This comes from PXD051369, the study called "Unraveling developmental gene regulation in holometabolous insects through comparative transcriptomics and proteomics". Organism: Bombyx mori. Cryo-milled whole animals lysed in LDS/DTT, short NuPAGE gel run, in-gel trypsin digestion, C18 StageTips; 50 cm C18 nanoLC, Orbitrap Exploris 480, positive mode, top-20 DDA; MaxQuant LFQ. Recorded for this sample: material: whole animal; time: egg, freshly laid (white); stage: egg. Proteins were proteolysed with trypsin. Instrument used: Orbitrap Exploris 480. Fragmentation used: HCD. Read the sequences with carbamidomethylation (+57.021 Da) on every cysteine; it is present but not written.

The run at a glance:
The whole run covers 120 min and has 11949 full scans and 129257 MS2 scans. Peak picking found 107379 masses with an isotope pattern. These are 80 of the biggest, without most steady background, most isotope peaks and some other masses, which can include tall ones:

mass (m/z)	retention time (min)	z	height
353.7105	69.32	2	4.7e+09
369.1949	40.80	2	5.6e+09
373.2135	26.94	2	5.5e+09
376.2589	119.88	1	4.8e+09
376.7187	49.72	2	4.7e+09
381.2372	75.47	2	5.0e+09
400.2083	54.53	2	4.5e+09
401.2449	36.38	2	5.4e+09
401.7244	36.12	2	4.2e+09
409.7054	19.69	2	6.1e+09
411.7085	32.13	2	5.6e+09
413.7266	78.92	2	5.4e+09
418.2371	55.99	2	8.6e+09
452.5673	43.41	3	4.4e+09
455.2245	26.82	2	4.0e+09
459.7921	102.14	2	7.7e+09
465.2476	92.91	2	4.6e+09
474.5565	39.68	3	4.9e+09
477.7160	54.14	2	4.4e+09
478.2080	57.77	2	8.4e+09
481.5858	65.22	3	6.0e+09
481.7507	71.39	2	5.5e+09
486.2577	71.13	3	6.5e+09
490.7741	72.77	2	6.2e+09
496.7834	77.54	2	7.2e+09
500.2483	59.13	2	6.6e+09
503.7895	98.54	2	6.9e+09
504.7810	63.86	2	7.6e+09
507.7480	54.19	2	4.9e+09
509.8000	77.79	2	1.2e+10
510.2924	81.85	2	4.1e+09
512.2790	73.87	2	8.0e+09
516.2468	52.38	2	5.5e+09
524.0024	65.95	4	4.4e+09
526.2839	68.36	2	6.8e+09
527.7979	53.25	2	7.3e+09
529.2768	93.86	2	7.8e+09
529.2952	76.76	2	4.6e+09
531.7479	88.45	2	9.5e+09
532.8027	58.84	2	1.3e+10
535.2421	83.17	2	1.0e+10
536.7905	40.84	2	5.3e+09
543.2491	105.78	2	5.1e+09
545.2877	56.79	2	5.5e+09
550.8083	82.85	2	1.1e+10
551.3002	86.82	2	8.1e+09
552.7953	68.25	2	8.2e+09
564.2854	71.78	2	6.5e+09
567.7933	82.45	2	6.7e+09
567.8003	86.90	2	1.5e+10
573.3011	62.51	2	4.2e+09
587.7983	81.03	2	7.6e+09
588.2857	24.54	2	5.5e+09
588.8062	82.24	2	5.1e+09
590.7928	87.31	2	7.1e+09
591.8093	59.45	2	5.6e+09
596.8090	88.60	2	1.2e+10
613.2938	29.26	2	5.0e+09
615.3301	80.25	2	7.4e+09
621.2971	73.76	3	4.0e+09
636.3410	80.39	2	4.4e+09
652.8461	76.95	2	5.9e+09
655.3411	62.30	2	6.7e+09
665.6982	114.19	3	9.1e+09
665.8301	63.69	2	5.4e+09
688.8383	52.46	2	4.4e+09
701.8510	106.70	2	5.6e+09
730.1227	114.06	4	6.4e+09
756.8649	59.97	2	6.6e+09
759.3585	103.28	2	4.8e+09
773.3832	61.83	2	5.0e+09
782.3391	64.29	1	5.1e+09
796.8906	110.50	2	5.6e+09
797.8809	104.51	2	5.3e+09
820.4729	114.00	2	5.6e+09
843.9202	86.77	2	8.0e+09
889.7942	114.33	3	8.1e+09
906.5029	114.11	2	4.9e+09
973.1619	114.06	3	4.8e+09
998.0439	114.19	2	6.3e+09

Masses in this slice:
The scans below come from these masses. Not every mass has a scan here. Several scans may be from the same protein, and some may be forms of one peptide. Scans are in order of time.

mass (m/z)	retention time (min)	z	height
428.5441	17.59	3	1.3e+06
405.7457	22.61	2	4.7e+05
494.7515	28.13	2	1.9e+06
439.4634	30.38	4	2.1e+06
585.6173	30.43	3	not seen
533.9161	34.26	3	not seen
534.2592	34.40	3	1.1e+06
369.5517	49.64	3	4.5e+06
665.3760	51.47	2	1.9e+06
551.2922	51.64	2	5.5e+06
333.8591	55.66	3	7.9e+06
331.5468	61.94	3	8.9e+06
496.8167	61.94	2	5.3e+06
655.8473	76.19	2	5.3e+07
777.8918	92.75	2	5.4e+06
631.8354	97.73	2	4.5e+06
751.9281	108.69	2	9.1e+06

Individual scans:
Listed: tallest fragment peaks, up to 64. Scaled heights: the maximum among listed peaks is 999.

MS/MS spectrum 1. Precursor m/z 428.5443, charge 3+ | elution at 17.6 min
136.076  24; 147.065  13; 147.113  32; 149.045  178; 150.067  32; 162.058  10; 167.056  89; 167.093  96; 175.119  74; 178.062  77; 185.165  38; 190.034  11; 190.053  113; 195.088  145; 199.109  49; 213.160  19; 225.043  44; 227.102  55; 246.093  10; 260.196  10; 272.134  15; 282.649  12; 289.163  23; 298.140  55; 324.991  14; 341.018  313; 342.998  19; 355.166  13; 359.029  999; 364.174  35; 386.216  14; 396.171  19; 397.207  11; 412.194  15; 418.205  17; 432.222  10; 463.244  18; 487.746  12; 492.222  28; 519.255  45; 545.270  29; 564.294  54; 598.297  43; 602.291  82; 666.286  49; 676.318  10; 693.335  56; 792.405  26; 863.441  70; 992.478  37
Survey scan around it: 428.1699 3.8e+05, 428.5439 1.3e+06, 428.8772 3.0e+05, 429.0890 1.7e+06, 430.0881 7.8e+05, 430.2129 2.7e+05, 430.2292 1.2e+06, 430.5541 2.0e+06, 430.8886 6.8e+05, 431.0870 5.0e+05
Peak annotations:
167.09	a2
175.12	y1
195.09	b2
282.65	y4(2+)
298.14	internal PEA
397.21	internal PEAV
432.22	y7(2+)
463.24	y3
487.75	y8-H2O(2+)
492.22	b5
545.27	y9(2+)
564.29	y4
676.32	y5-NH3
693.34	y5
792.41	y6
863.44	y7
992.48	y8
Proposed sequence: GHPEAVETCKR - very high, 99%
Protein: Bombyx homolog of P-element somatic inhibitor (BmPSI, A8R081)

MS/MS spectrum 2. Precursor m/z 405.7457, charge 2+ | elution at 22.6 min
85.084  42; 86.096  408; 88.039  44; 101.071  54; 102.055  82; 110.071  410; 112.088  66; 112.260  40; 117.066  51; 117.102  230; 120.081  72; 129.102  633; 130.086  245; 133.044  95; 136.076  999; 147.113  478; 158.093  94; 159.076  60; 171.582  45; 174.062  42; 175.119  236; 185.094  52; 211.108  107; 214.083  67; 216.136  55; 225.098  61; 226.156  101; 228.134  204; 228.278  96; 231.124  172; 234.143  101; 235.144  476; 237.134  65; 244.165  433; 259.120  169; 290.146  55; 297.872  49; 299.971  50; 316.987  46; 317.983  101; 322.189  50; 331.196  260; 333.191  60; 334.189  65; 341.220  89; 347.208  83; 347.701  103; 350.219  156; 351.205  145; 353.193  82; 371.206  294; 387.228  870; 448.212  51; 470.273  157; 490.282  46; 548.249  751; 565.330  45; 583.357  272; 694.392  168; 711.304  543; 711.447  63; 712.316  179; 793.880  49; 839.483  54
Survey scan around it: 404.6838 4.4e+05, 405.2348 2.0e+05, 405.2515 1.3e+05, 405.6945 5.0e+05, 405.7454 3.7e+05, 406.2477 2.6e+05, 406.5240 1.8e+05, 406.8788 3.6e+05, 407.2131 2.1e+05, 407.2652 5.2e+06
Peak annotations:
86.10	Imm-L/I
101.07	Imm-Q
110.07	Imm-H
129.10	y1-H2O
130.09	y1-NH3
147.11	y1
211.11	b2-NH3
216.14	y2-H2O
228.13	b2
234.14	y2
341.22	b3
347.21	y6-H2O(2+)
347.70	y6-NH3(2+)
350.22	internal IVH
353.19	y3-H2O
371.21	y3
470.27	y4
583.36	y5
694.39	y6-NH3
Proposed sequence: VQIVHSK - high, 85%; else other - very low, 15%
Protein: PABS domain-containing protein (A0A8R1WG68)

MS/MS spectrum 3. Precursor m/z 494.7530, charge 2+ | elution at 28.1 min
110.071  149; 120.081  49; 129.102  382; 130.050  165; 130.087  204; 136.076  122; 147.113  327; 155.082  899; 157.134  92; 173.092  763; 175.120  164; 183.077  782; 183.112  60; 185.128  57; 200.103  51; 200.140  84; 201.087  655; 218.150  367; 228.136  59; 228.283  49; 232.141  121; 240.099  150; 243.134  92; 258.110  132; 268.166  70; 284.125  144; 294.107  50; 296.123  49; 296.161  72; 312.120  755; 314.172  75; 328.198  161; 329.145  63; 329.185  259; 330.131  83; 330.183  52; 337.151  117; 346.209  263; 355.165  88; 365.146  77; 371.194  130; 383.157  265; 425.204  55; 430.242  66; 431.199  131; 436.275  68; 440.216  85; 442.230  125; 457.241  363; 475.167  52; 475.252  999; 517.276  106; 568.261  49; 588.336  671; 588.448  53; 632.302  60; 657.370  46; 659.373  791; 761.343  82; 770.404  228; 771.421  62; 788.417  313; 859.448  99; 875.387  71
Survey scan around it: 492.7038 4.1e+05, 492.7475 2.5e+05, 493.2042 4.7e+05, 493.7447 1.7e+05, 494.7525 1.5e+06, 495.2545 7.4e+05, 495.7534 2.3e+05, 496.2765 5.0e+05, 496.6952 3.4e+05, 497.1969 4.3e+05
Peak annotations:
129.10	y1-H2O
130.09	y1-NH3
147.11	y1
157.13	internal AI-CO
173.09	a2
183.08	b2-H2O
185.13	internal AI
200.10	internal QA
200.14	y2-H2O
201.09	b2
218.15	y2
240.10	internal EQ-H2O
243.13	internal IE
258.11	internal EQ
296.16	internal EAI-H2O
312.12	b3-H2O
314.17	internal EAI
328.20	y3-H2O
329.15	internal EQA
329.19	y3-NH3
330.13	b3
346.21	y3
371.19	internal IEQ
383.16	b4-H2O
442.23	internal AIEQ
457.24	y4-H2O
475.25	y4
588.34	y5
659.37	y6
770.40	y7-H2O
788.42	y7
859.45	y8
Proposed sequence: EAEAIEQAK - very high, 99%
Protein: Bombyx homolog of P-element somatic inhibitor (BmPSI, A8R081)

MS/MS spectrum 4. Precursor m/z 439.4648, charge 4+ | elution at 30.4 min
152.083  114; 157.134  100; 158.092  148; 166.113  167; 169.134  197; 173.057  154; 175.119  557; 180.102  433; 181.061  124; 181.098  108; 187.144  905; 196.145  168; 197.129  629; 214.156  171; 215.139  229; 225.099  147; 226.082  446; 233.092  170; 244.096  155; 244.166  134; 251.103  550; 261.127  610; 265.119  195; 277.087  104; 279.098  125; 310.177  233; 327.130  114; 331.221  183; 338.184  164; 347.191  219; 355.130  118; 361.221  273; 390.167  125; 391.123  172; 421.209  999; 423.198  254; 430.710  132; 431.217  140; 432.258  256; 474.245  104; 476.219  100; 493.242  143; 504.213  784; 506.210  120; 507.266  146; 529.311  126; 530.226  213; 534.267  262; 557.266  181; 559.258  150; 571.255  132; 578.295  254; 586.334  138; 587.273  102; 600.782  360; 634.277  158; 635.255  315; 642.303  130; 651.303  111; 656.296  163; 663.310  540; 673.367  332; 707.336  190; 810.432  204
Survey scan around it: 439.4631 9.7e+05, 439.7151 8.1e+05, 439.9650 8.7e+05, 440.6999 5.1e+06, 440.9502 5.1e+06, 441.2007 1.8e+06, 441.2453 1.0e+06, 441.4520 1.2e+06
Peak annotations:
158.09	y1-NH3
166.11	y2(2+)
175.12	y1
214.16	a2
331.22	y2
338.18	b3-H2O
493.24	y7(2+)
557.27	y9(2+)
600.78	y10(2+)
656.30	y11-NH3(2+)
Proposed sequence: QINAQSGAHCELDRR - high, 90%
Protein: Bombyx homolog of P-element somatic inhibitor (BmPSI, A8R081)

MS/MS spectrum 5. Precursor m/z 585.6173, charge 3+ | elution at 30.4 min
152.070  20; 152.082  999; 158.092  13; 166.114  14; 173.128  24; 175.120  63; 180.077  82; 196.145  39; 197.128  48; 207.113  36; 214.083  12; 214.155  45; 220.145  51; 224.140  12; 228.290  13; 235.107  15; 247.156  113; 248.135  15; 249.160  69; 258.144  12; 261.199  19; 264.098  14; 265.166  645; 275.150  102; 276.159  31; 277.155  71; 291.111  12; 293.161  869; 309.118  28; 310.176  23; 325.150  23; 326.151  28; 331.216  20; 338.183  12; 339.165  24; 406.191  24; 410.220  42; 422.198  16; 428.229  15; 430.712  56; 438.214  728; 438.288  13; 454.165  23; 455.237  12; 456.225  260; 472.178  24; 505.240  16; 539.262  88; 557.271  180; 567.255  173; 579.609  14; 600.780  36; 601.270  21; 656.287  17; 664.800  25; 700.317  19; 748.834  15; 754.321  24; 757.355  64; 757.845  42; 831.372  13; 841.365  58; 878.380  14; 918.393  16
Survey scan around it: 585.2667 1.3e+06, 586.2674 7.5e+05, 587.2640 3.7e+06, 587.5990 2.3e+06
The same neutral mass as scan 4, in a different charge state and at about the same time. The peaks in common include that scan's y1, y2, y2(2+), y9(2+) and y10(2+).
Peak annotations:
158.09	y1-NH3
166.11	y2(2+)
175.12	y1
214.16	a2
224.14	b2-H2O
331.22	y2
338.18	b3-H2O
339.17	b3-NH3
428.23	y3-H2O
557.27	y9(2+)
579.61	parent-H2O(3+)
600.78	y10(2+)
656.29	y11-NH3(2+)
664.80	y11(2+)
700.32	y12(2+)
748.83	y13-NH3(2+)
757.36	y13(2+)
831.37	y6-NH3
Proposed sequence: QINAQSGAHCELDRR - high, 90%
Protein: Bombyx homolog of P-element somatic inhibitor (BmPSI, A8R081)

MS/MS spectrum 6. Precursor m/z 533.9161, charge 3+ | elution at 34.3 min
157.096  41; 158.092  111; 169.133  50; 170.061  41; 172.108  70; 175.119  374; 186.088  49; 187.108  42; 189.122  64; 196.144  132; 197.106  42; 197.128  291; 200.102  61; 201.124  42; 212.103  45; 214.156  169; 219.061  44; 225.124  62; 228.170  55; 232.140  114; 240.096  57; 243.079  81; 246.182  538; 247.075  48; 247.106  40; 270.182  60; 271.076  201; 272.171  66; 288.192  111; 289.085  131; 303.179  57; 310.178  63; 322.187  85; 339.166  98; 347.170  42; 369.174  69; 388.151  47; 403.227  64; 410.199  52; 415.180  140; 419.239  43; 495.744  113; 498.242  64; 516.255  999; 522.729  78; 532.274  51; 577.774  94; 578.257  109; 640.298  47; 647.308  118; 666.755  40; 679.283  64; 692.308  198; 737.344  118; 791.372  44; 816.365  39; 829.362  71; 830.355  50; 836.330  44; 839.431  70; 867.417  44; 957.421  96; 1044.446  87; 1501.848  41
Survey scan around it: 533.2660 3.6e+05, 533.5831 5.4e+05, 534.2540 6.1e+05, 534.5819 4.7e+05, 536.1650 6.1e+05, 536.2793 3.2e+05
Peak annotations:
158.09	y1-NH3
175.12	y1
214.16	a2
225.12	b2-NH3
339.17	b3-NH3
403.23	y3
410.20	b4-NH3
415.18	y6(2+)
522.73	y9(2+)
532.27	y4
578.26	y10-NH3(2+)
692.31	y5
829.36	y6
957.42	y8
1044.45	y9
Proposed sequence: QINAQSGAHCELDR picked at isotope +1 - very high, 98%
Protein: Bombyx homolog of P-element somatic inhibitor (BmPSI, A8R081)

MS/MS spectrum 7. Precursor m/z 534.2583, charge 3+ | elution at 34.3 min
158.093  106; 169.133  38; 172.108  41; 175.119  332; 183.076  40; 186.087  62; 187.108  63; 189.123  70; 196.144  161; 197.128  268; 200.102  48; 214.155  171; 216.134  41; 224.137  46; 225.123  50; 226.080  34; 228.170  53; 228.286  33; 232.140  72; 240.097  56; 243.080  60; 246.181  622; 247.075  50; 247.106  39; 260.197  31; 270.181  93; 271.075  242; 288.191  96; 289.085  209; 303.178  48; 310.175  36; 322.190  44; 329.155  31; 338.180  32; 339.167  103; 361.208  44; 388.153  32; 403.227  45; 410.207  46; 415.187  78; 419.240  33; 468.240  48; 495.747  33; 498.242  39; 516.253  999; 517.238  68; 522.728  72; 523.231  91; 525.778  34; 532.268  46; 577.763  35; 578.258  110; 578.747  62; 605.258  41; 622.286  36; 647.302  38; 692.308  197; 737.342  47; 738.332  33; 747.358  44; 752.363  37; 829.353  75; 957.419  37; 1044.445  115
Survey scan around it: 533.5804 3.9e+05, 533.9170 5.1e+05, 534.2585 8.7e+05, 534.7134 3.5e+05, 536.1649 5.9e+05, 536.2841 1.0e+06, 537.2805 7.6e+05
Peak annotations:
158.09	y1-NH3
175.12	y1
214.16	a2
224.14	b2-H2O
225.12	b2-NH3
338.18	b3-H2O
339.17	b3-NH3
403.23	y3
410.21	b4-NH3
415.19	y6(2+)
522.73	y9(2+)
523.23	y9(2+) isotope
532.27	y4
577.76	y10-H2O(2+)
622.29	y11(2+)
692.31	y5
752.36	b8-H2O
829.35	y6
957.42	y8
1044.45	y9
Proposed sequence: QINAQSGAHCELDR picked at isotope +2 - high, 90%
Protein: Bombyx homolog of P-element somatic inhibitor (BmPSI, A8R081)

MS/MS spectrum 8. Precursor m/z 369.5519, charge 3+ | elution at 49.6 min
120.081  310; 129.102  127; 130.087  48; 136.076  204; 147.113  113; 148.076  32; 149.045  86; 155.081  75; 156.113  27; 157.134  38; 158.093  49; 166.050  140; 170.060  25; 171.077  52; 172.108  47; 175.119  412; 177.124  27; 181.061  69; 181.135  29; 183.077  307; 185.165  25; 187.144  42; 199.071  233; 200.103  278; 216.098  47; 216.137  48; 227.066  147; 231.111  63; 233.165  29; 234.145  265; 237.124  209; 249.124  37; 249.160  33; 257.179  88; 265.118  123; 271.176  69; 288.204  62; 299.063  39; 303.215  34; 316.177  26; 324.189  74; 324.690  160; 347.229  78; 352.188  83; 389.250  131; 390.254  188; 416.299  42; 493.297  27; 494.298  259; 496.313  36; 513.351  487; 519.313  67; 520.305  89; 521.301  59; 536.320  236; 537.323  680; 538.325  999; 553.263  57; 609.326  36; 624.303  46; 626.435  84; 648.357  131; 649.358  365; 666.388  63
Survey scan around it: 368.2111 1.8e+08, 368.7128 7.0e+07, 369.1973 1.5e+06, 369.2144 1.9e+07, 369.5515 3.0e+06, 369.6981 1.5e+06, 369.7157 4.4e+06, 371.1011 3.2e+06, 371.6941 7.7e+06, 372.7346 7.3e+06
Peak annotations:
136.08	Imm-Y
158.09	y1-NH3
175.12	y1
199.07	b2-NH3
216.10	b2
257.18	y4(2+)
303.22	y2
416.30	y3
513.35	y4
626.44	y5
Proposed sequence: SQTYIPLKR picked at isotope +1 - very high, 99%
Protein: PABS domain-containing protein (A0A8R1WG68)

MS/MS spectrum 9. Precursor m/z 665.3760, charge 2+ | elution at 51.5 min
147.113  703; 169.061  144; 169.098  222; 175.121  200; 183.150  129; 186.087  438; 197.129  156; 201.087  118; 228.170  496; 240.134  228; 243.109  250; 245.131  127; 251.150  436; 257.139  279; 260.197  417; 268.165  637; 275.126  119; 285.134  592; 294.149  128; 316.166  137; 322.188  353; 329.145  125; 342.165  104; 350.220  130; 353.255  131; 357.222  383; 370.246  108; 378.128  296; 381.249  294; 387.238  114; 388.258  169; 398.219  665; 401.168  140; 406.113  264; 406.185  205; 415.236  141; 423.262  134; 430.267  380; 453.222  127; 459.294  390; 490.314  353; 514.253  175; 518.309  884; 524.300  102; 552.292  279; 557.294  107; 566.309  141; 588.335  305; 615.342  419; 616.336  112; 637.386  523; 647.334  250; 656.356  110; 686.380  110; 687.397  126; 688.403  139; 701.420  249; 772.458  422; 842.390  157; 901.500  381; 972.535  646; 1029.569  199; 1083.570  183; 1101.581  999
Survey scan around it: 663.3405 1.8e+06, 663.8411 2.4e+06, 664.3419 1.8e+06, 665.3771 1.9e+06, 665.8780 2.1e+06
Peak annotations:
147.11	y1
228.17	b2
260.20	y2
329.15	internal EAQ
370.25	y3-H2O
388.26	y3
401.17	internal EAEA
459.29	y4
557.29	b5
588.34	y5
615.34	y11(2+)
656.36	parent-NH3(2+)
701.42	y6
772.46	y7
901.50	y8
972.54	y9
1083.57	y10-H2O
1101.58	y10
Proposed sequence: VKEAEAIEAQIK picked at isotope +1 - very high, 99%
Protein: Bombyx homolog of P-element somatic inhibitor (BmPSI, A8R081)

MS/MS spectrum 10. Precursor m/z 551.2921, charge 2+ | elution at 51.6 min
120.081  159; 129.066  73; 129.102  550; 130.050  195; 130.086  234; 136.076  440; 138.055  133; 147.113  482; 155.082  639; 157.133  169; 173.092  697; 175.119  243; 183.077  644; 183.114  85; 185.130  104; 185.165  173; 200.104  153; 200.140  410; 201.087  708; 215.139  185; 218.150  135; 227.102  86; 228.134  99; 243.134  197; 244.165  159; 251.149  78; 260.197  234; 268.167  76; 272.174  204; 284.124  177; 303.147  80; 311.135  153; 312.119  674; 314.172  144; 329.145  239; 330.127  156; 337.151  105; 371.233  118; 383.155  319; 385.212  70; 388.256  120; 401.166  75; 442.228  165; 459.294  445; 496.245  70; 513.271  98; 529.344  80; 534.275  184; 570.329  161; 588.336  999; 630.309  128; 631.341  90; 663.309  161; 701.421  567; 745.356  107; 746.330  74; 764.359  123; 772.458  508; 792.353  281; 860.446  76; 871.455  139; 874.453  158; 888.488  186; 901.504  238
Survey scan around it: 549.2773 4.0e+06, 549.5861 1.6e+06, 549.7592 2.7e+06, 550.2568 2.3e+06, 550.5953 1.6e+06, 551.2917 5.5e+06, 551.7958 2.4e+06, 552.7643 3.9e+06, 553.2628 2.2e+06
Peak annotations:
129.10	y1-H2O
130.09	y1-NH3
147.11	y1
157.13	internal AI-CO
173.09	a2
183.08	b2-H2O
185.13	internal AI
200.10	internal AQ
201.09	b2
215.14	internal IE-CO
243.13	internal IE
260.20	y2
311.14	internal EAQ-H2O
312.12	b3-H2O
314.17	internal EAI
329.15	internal EAQ
330.13	b3
371.23	y3-NH3
383.16	b4-H2O
385.21	internal AEAI
388.26	y3
401.17	b4
442.23	internal IEAQ
459.29	y4
496.25	b5-H2O
570.33	y5-H2O
588.34	y5
701.42	y6
772.46	y7
901.50	y8
Proposed sequence: EAEAIEAQIK - very high, 99%
Protein: Bombyx homolog of P-element somatic inhibitor (BmPSI, A8R081)

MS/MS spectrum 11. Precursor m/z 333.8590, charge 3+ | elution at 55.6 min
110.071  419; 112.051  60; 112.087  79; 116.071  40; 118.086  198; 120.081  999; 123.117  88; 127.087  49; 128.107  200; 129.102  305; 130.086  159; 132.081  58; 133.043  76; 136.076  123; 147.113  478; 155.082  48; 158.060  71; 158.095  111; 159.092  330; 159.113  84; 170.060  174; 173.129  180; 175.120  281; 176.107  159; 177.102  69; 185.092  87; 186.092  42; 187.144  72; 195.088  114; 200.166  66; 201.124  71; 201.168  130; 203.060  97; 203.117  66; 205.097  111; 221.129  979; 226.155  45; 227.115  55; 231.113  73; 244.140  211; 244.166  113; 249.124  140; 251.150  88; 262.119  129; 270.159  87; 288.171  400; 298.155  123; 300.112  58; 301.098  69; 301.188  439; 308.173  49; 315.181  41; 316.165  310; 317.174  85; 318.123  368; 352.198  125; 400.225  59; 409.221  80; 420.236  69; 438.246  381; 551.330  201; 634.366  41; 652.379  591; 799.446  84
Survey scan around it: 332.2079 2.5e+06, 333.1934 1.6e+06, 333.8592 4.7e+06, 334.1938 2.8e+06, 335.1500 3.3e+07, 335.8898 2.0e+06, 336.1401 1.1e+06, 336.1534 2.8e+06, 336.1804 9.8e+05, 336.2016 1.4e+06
Peak annotations:
110.07	Imm-H
120.08	Imm-F
129.10	y1-H2O
130.09	y1-NH3
147.11	y1
173.13	a2
201.12	b2
226.16	y2-H2O
244.17	y2
301.19	y3
308.17	internal IHG
352.20	internal TIH
400.23	y7(2+)
409.22	internal TIHG
420.24	y4-H2O
438.25	y4
551.33	y5
634.37	y6-H2O
652.38	y6
799.45	y7
Proposed sequence: VTFTIHGPK - very high, 99%
Protein: Bombyx homolog of P-element somatic inhibitor (BmPSI, A8R081)

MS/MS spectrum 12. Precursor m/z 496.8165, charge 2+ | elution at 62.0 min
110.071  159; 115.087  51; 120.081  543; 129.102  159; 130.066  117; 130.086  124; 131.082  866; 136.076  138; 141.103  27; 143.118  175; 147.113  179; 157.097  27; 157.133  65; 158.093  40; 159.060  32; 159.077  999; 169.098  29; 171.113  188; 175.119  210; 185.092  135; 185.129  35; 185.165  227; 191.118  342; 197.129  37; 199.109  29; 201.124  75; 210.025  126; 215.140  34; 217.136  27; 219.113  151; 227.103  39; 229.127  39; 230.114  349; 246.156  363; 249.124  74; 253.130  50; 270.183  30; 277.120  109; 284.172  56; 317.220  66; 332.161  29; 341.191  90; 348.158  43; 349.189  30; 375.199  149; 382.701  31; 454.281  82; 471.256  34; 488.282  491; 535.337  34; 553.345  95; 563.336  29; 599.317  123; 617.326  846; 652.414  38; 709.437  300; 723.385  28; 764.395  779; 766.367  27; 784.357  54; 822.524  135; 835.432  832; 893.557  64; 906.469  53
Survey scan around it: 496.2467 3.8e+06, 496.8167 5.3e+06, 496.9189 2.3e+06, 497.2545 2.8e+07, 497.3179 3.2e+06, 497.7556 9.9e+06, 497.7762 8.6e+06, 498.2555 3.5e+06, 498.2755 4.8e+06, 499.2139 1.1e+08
Peak annotations:
110.07	Imm-H
129.10	y1-H2O
130.09	y1-NH3
143.12	a2
147.11	y1
171.11	b2
284.17	y2
341.19	y3
454.28	y4
553.35	y5
652.41	y6
709.44	y7
822.52	y8
893.56	y9
Proposed sequence: VAIGVVIGHK - very high, 99%
Protein: Bombyx homolog of P-element somatic inhibitor (BmPSI, A8R081)
Probable second peptide in the scan: SAAFELEAR [z=2] - b2 159.08, y1 175.12, b3 230.11, y2 246.16, y3 375.20, y4 488.28, y5 617.33, y6 764.40, y7 835.43, y8 906.47

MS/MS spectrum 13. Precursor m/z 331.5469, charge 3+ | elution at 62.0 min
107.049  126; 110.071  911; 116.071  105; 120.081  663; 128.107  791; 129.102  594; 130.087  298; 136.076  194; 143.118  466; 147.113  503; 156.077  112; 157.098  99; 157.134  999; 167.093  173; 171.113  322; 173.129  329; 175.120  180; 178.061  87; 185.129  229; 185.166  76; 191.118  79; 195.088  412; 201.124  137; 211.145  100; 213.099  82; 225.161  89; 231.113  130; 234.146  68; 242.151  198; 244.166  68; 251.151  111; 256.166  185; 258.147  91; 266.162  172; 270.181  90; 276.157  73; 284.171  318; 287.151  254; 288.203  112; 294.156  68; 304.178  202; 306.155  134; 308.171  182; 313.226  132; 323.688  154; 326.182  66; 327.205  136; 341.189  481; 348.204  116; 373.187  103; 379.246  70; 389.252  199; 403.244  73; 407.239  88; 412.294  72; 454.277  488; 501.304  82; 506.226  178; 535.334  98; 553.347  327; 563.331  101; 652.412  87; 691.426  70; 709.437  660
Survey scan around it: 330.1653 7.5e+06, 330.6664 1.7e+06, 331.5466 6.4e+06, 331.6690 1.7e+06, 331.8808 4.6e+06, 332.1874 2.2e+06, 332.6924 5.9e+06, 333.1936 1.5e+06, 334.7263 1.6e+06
Same neutral mass as scan 12, at another charge and at about the same time. The peaks in common include scan 12's b2, y1, y2, y3, y4, y5, y6 and y7.
Peak annotations:
110.07	Imm-H
129.10	y1-H2O
130.09	y1-NH3
143.12	a2
147.11	y1
171.11	b2
242.15	internal AIG
256.17	internal GVV
266.16	y2-H2O
270.18	internal IGV
284.17	y2
308.17	internal IGH
341.19	y3
403.24	y8-NH3(2+)
407.24	internal VIGH
454.28	y4
553.35	y5
652.41	y6
709.44	y7
Proposed sequence: VAIGVVIGHK - very high, 99%
Protein: Bombyx homolog of P-element somatic inhibitor (BmPSI, A8R081)

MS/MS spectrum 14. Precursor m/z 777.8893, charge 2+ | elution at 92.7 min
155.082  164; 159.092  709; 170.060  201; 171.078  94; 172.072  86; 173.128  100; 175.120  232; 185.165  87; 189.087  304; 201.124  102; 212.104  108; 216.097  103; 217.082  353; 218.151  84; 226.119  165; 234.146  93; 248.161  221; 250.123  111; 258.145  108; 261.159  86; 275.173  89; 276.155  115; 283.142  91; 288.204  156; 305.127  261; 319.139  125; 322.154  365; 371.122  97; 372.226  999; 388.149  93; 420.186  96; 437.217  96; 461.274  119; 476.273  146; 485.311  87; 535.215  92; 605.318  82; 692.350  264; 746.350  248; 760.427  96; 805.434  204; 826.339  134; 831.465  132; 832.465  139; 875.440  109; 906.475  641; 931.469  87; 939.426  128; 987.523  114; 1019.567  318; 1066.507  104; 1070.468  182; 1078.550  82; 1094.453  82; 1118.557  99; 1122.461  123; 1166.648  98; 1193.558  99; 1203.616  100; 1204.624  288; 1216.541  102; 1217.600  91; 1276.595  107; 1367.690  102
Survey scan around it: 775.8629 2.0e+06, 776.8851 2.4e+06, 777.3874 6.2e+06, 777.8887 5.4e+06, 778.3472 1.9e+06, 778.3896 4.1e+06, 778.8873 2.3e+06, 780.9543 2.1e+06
Peak annotations:
155.08	b2
201.12	y2-NH3
218.15	y2
226.12	internal PGA
258.15	y3-NH3
275.17	y3
283.14	internal PNA
372.23	y4
420.19	b5-NH3
437.22	b5
485.31	y5
826.34	b8
939.43	b9
987.52	y9
1070.47	b10
1118.56	y10
Proposed sequence: PGPNAMEEIMIPGAK - very high, 99%
Protein: Bombyx homolog of P-element somatic inhibitor (BmPSI, A8R081)
Probable second peptide in the scan: SEGNFLTLSESIEK [z=2] - b2 217.08, y2 276.16, b4 388.15, y4 476.27, b5 535.22, y5 605.32, y6 692.35, y7 805.43, y9 1019.57

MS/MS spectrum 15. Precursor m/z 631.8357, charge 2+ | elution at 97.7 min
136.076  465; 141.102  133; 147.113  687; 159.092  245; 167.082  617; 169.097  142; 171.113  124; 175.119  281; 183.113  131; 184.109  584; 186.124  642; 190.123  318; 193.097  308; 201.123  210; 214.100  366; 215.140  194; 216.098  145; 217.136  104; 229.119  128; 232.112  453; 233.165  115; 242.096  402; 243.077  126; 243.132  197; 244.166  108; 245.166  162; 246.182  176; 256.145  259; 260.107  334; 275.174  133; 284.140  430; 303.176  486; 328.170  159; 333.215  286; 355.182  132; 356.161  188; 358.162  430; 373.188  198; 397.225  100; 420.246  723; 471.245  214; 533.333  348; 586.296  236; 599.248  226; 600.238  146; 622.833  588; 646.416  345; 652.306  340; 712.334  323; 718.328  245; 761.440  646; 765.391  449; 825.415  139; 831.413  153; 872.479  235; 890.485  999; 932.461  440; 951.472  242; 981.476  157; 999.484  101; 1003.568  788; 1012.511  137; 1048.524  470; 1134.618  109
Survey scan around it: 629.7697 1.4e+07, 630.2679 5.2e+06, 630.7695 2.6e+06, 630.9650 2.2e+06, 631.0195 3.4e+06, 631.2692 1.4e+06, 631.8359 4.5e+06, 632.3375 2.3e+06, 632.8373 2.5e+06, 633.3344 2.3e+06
Peak annotations:
147.11	y1
183.11	internal IS-H2O
201.12	internal IS
229.12	internal DL
232.11	a2
242.10	b2-H2O
246.18	y2
260.11	b2
333.22	y3
355.18	b3-H2O
356.16	b3-NH3
358.16	internal IED
373.19	b3
420.25	y4
471.25	internal IEDL
533.33	y5
599.25	b5-H2O
600.24	b5-NH3
622.83	parent-H2O(2+)
646.42	y6
712.33	b6-H2O
761.44	y7
825.42	b7-H2O
872.48	y8-H2O
890.49	y8
999.48	b9-H2O
1003.57	y9
1134.62	y10
Proposed sequence: QMIEDLISSVK - very high, 99%
Protein: Bombyx homolog of P-element somatic inhibitor (BmPSI, A8R081)
Probable second peptide in the scan: NVPWIFSDQR [z=2] - y1 175.12, y2 303.18, y5 652.31, y6 765.39, y7 951.47, y8 1048.52

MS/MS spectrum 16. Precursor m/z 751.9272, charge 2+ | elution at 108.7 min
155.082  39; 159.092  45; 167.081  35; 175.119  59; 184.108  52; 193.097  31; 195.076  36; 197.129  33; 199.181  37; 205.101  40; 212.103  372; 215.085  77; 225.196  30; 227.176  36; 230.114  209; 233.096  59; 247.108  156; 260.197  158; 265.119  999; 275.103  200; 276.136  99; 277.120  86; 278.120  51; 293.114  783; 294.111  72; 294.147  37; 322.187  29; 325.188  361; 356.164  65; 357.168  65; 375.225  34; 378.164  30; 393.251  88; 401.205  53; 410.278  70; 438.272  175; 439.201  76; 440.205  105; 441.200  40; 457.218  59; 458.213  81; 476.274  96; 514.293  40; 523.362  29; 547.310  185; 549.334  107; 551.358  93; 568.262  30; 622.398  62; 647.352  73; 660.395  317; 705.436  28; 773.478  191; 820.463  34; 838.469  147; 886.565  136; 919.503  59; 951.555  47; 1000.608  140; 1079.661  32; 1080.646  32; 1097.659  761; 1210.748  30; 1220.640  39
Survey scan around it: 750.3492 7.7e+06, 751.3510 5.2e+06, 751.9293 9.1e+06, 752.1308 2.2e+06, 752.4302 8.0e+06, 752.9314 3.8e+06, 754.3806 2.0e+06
Peak annotations:
184.11	internal PN-CO
199.18	internal LI-CO
212.10	internal PN
227.18	internal LI
260.20	y2
265.12	a2
275.10	b2-H2O
293.11	b2
322.19	y6-NH3(2+)
325.19	internal IPN
375.23	y3
401.21	internal LATD
438.27	internal IPNL
476.27	y4
547.31	y5
549.33	y10(2+)
551.36	internal PNLIL
622.40	internal PNLILA
660.40	y6
773.48	y7
886.57	y8
1000.61	y9
1097.66	y10
1210.75	y11
Proposed sequence: EYIPNLILATDIK - very high, 99%
Protein: PABS domain-containing protein (A0A8R1WG68)

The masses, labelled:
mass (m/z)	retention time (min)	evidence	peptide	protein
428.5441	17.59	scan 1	GHPEAVETCKR	BmPSI
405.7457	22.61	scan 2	VQIVHSK	PABS domain-containing protein (A0A8R1WG68)
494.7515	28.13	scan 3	EAEAIEQAK	BmPSI
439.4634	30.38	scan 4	QINAQSGAHCELDRR	BmPSI
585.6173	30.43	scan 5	QINAQSGAHCELDRR	BmPSI
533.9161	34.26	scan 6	QINAQSGAHCELDR picked at isotope +1	BmPSI
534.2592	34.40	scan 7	QINAQSGAHCELDR picked at isotope +2	BmPSI
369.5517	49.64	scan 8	SQTYIPLKR picked at isotope +1	PABS domain-containing protein (A0A8R1WG68)
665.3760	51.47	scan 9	VKEAEAIEAQIK picked at isotope +1	BmPSI
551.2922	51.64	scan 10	EAEAIEAQIK	BmPSI
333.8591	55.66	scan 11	VTFTIHGPK	BmPSI
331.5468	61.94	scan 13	VAIGVVIGHK	BmPSI
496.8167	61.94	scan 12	VAIGVVIGHK	BmPSI
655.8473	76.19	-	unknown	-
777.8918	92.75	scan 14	PGPNAMEEIMIPGAK	BmPSI
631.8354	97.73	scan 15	QMIEDLISSVK	BmPSI
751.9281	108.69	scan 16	EYIPNLILATDIK	PABS domain-containing protein (A0A8R1WG68)

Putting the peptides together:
- Scans 1, 3, 4, 5, 6, 7, 9, 10, 11, 12, 13, 14 and 15: 10 peptides of Bombyx homolog of P-element somatic inhibitor (BmPSI, A8R081). These scans cover residues 193-207, 306-315, 359-369, 407-415, 429-443, 458-468, 561-569 and 635-646 of its 703 residues.
- Scans 2, 8 and 16: 3 peptides of PABS domain-containing protein (A0A8R1WG68). These scans cover residues 36-48, 112-120 and 153-159 of its 372 residues.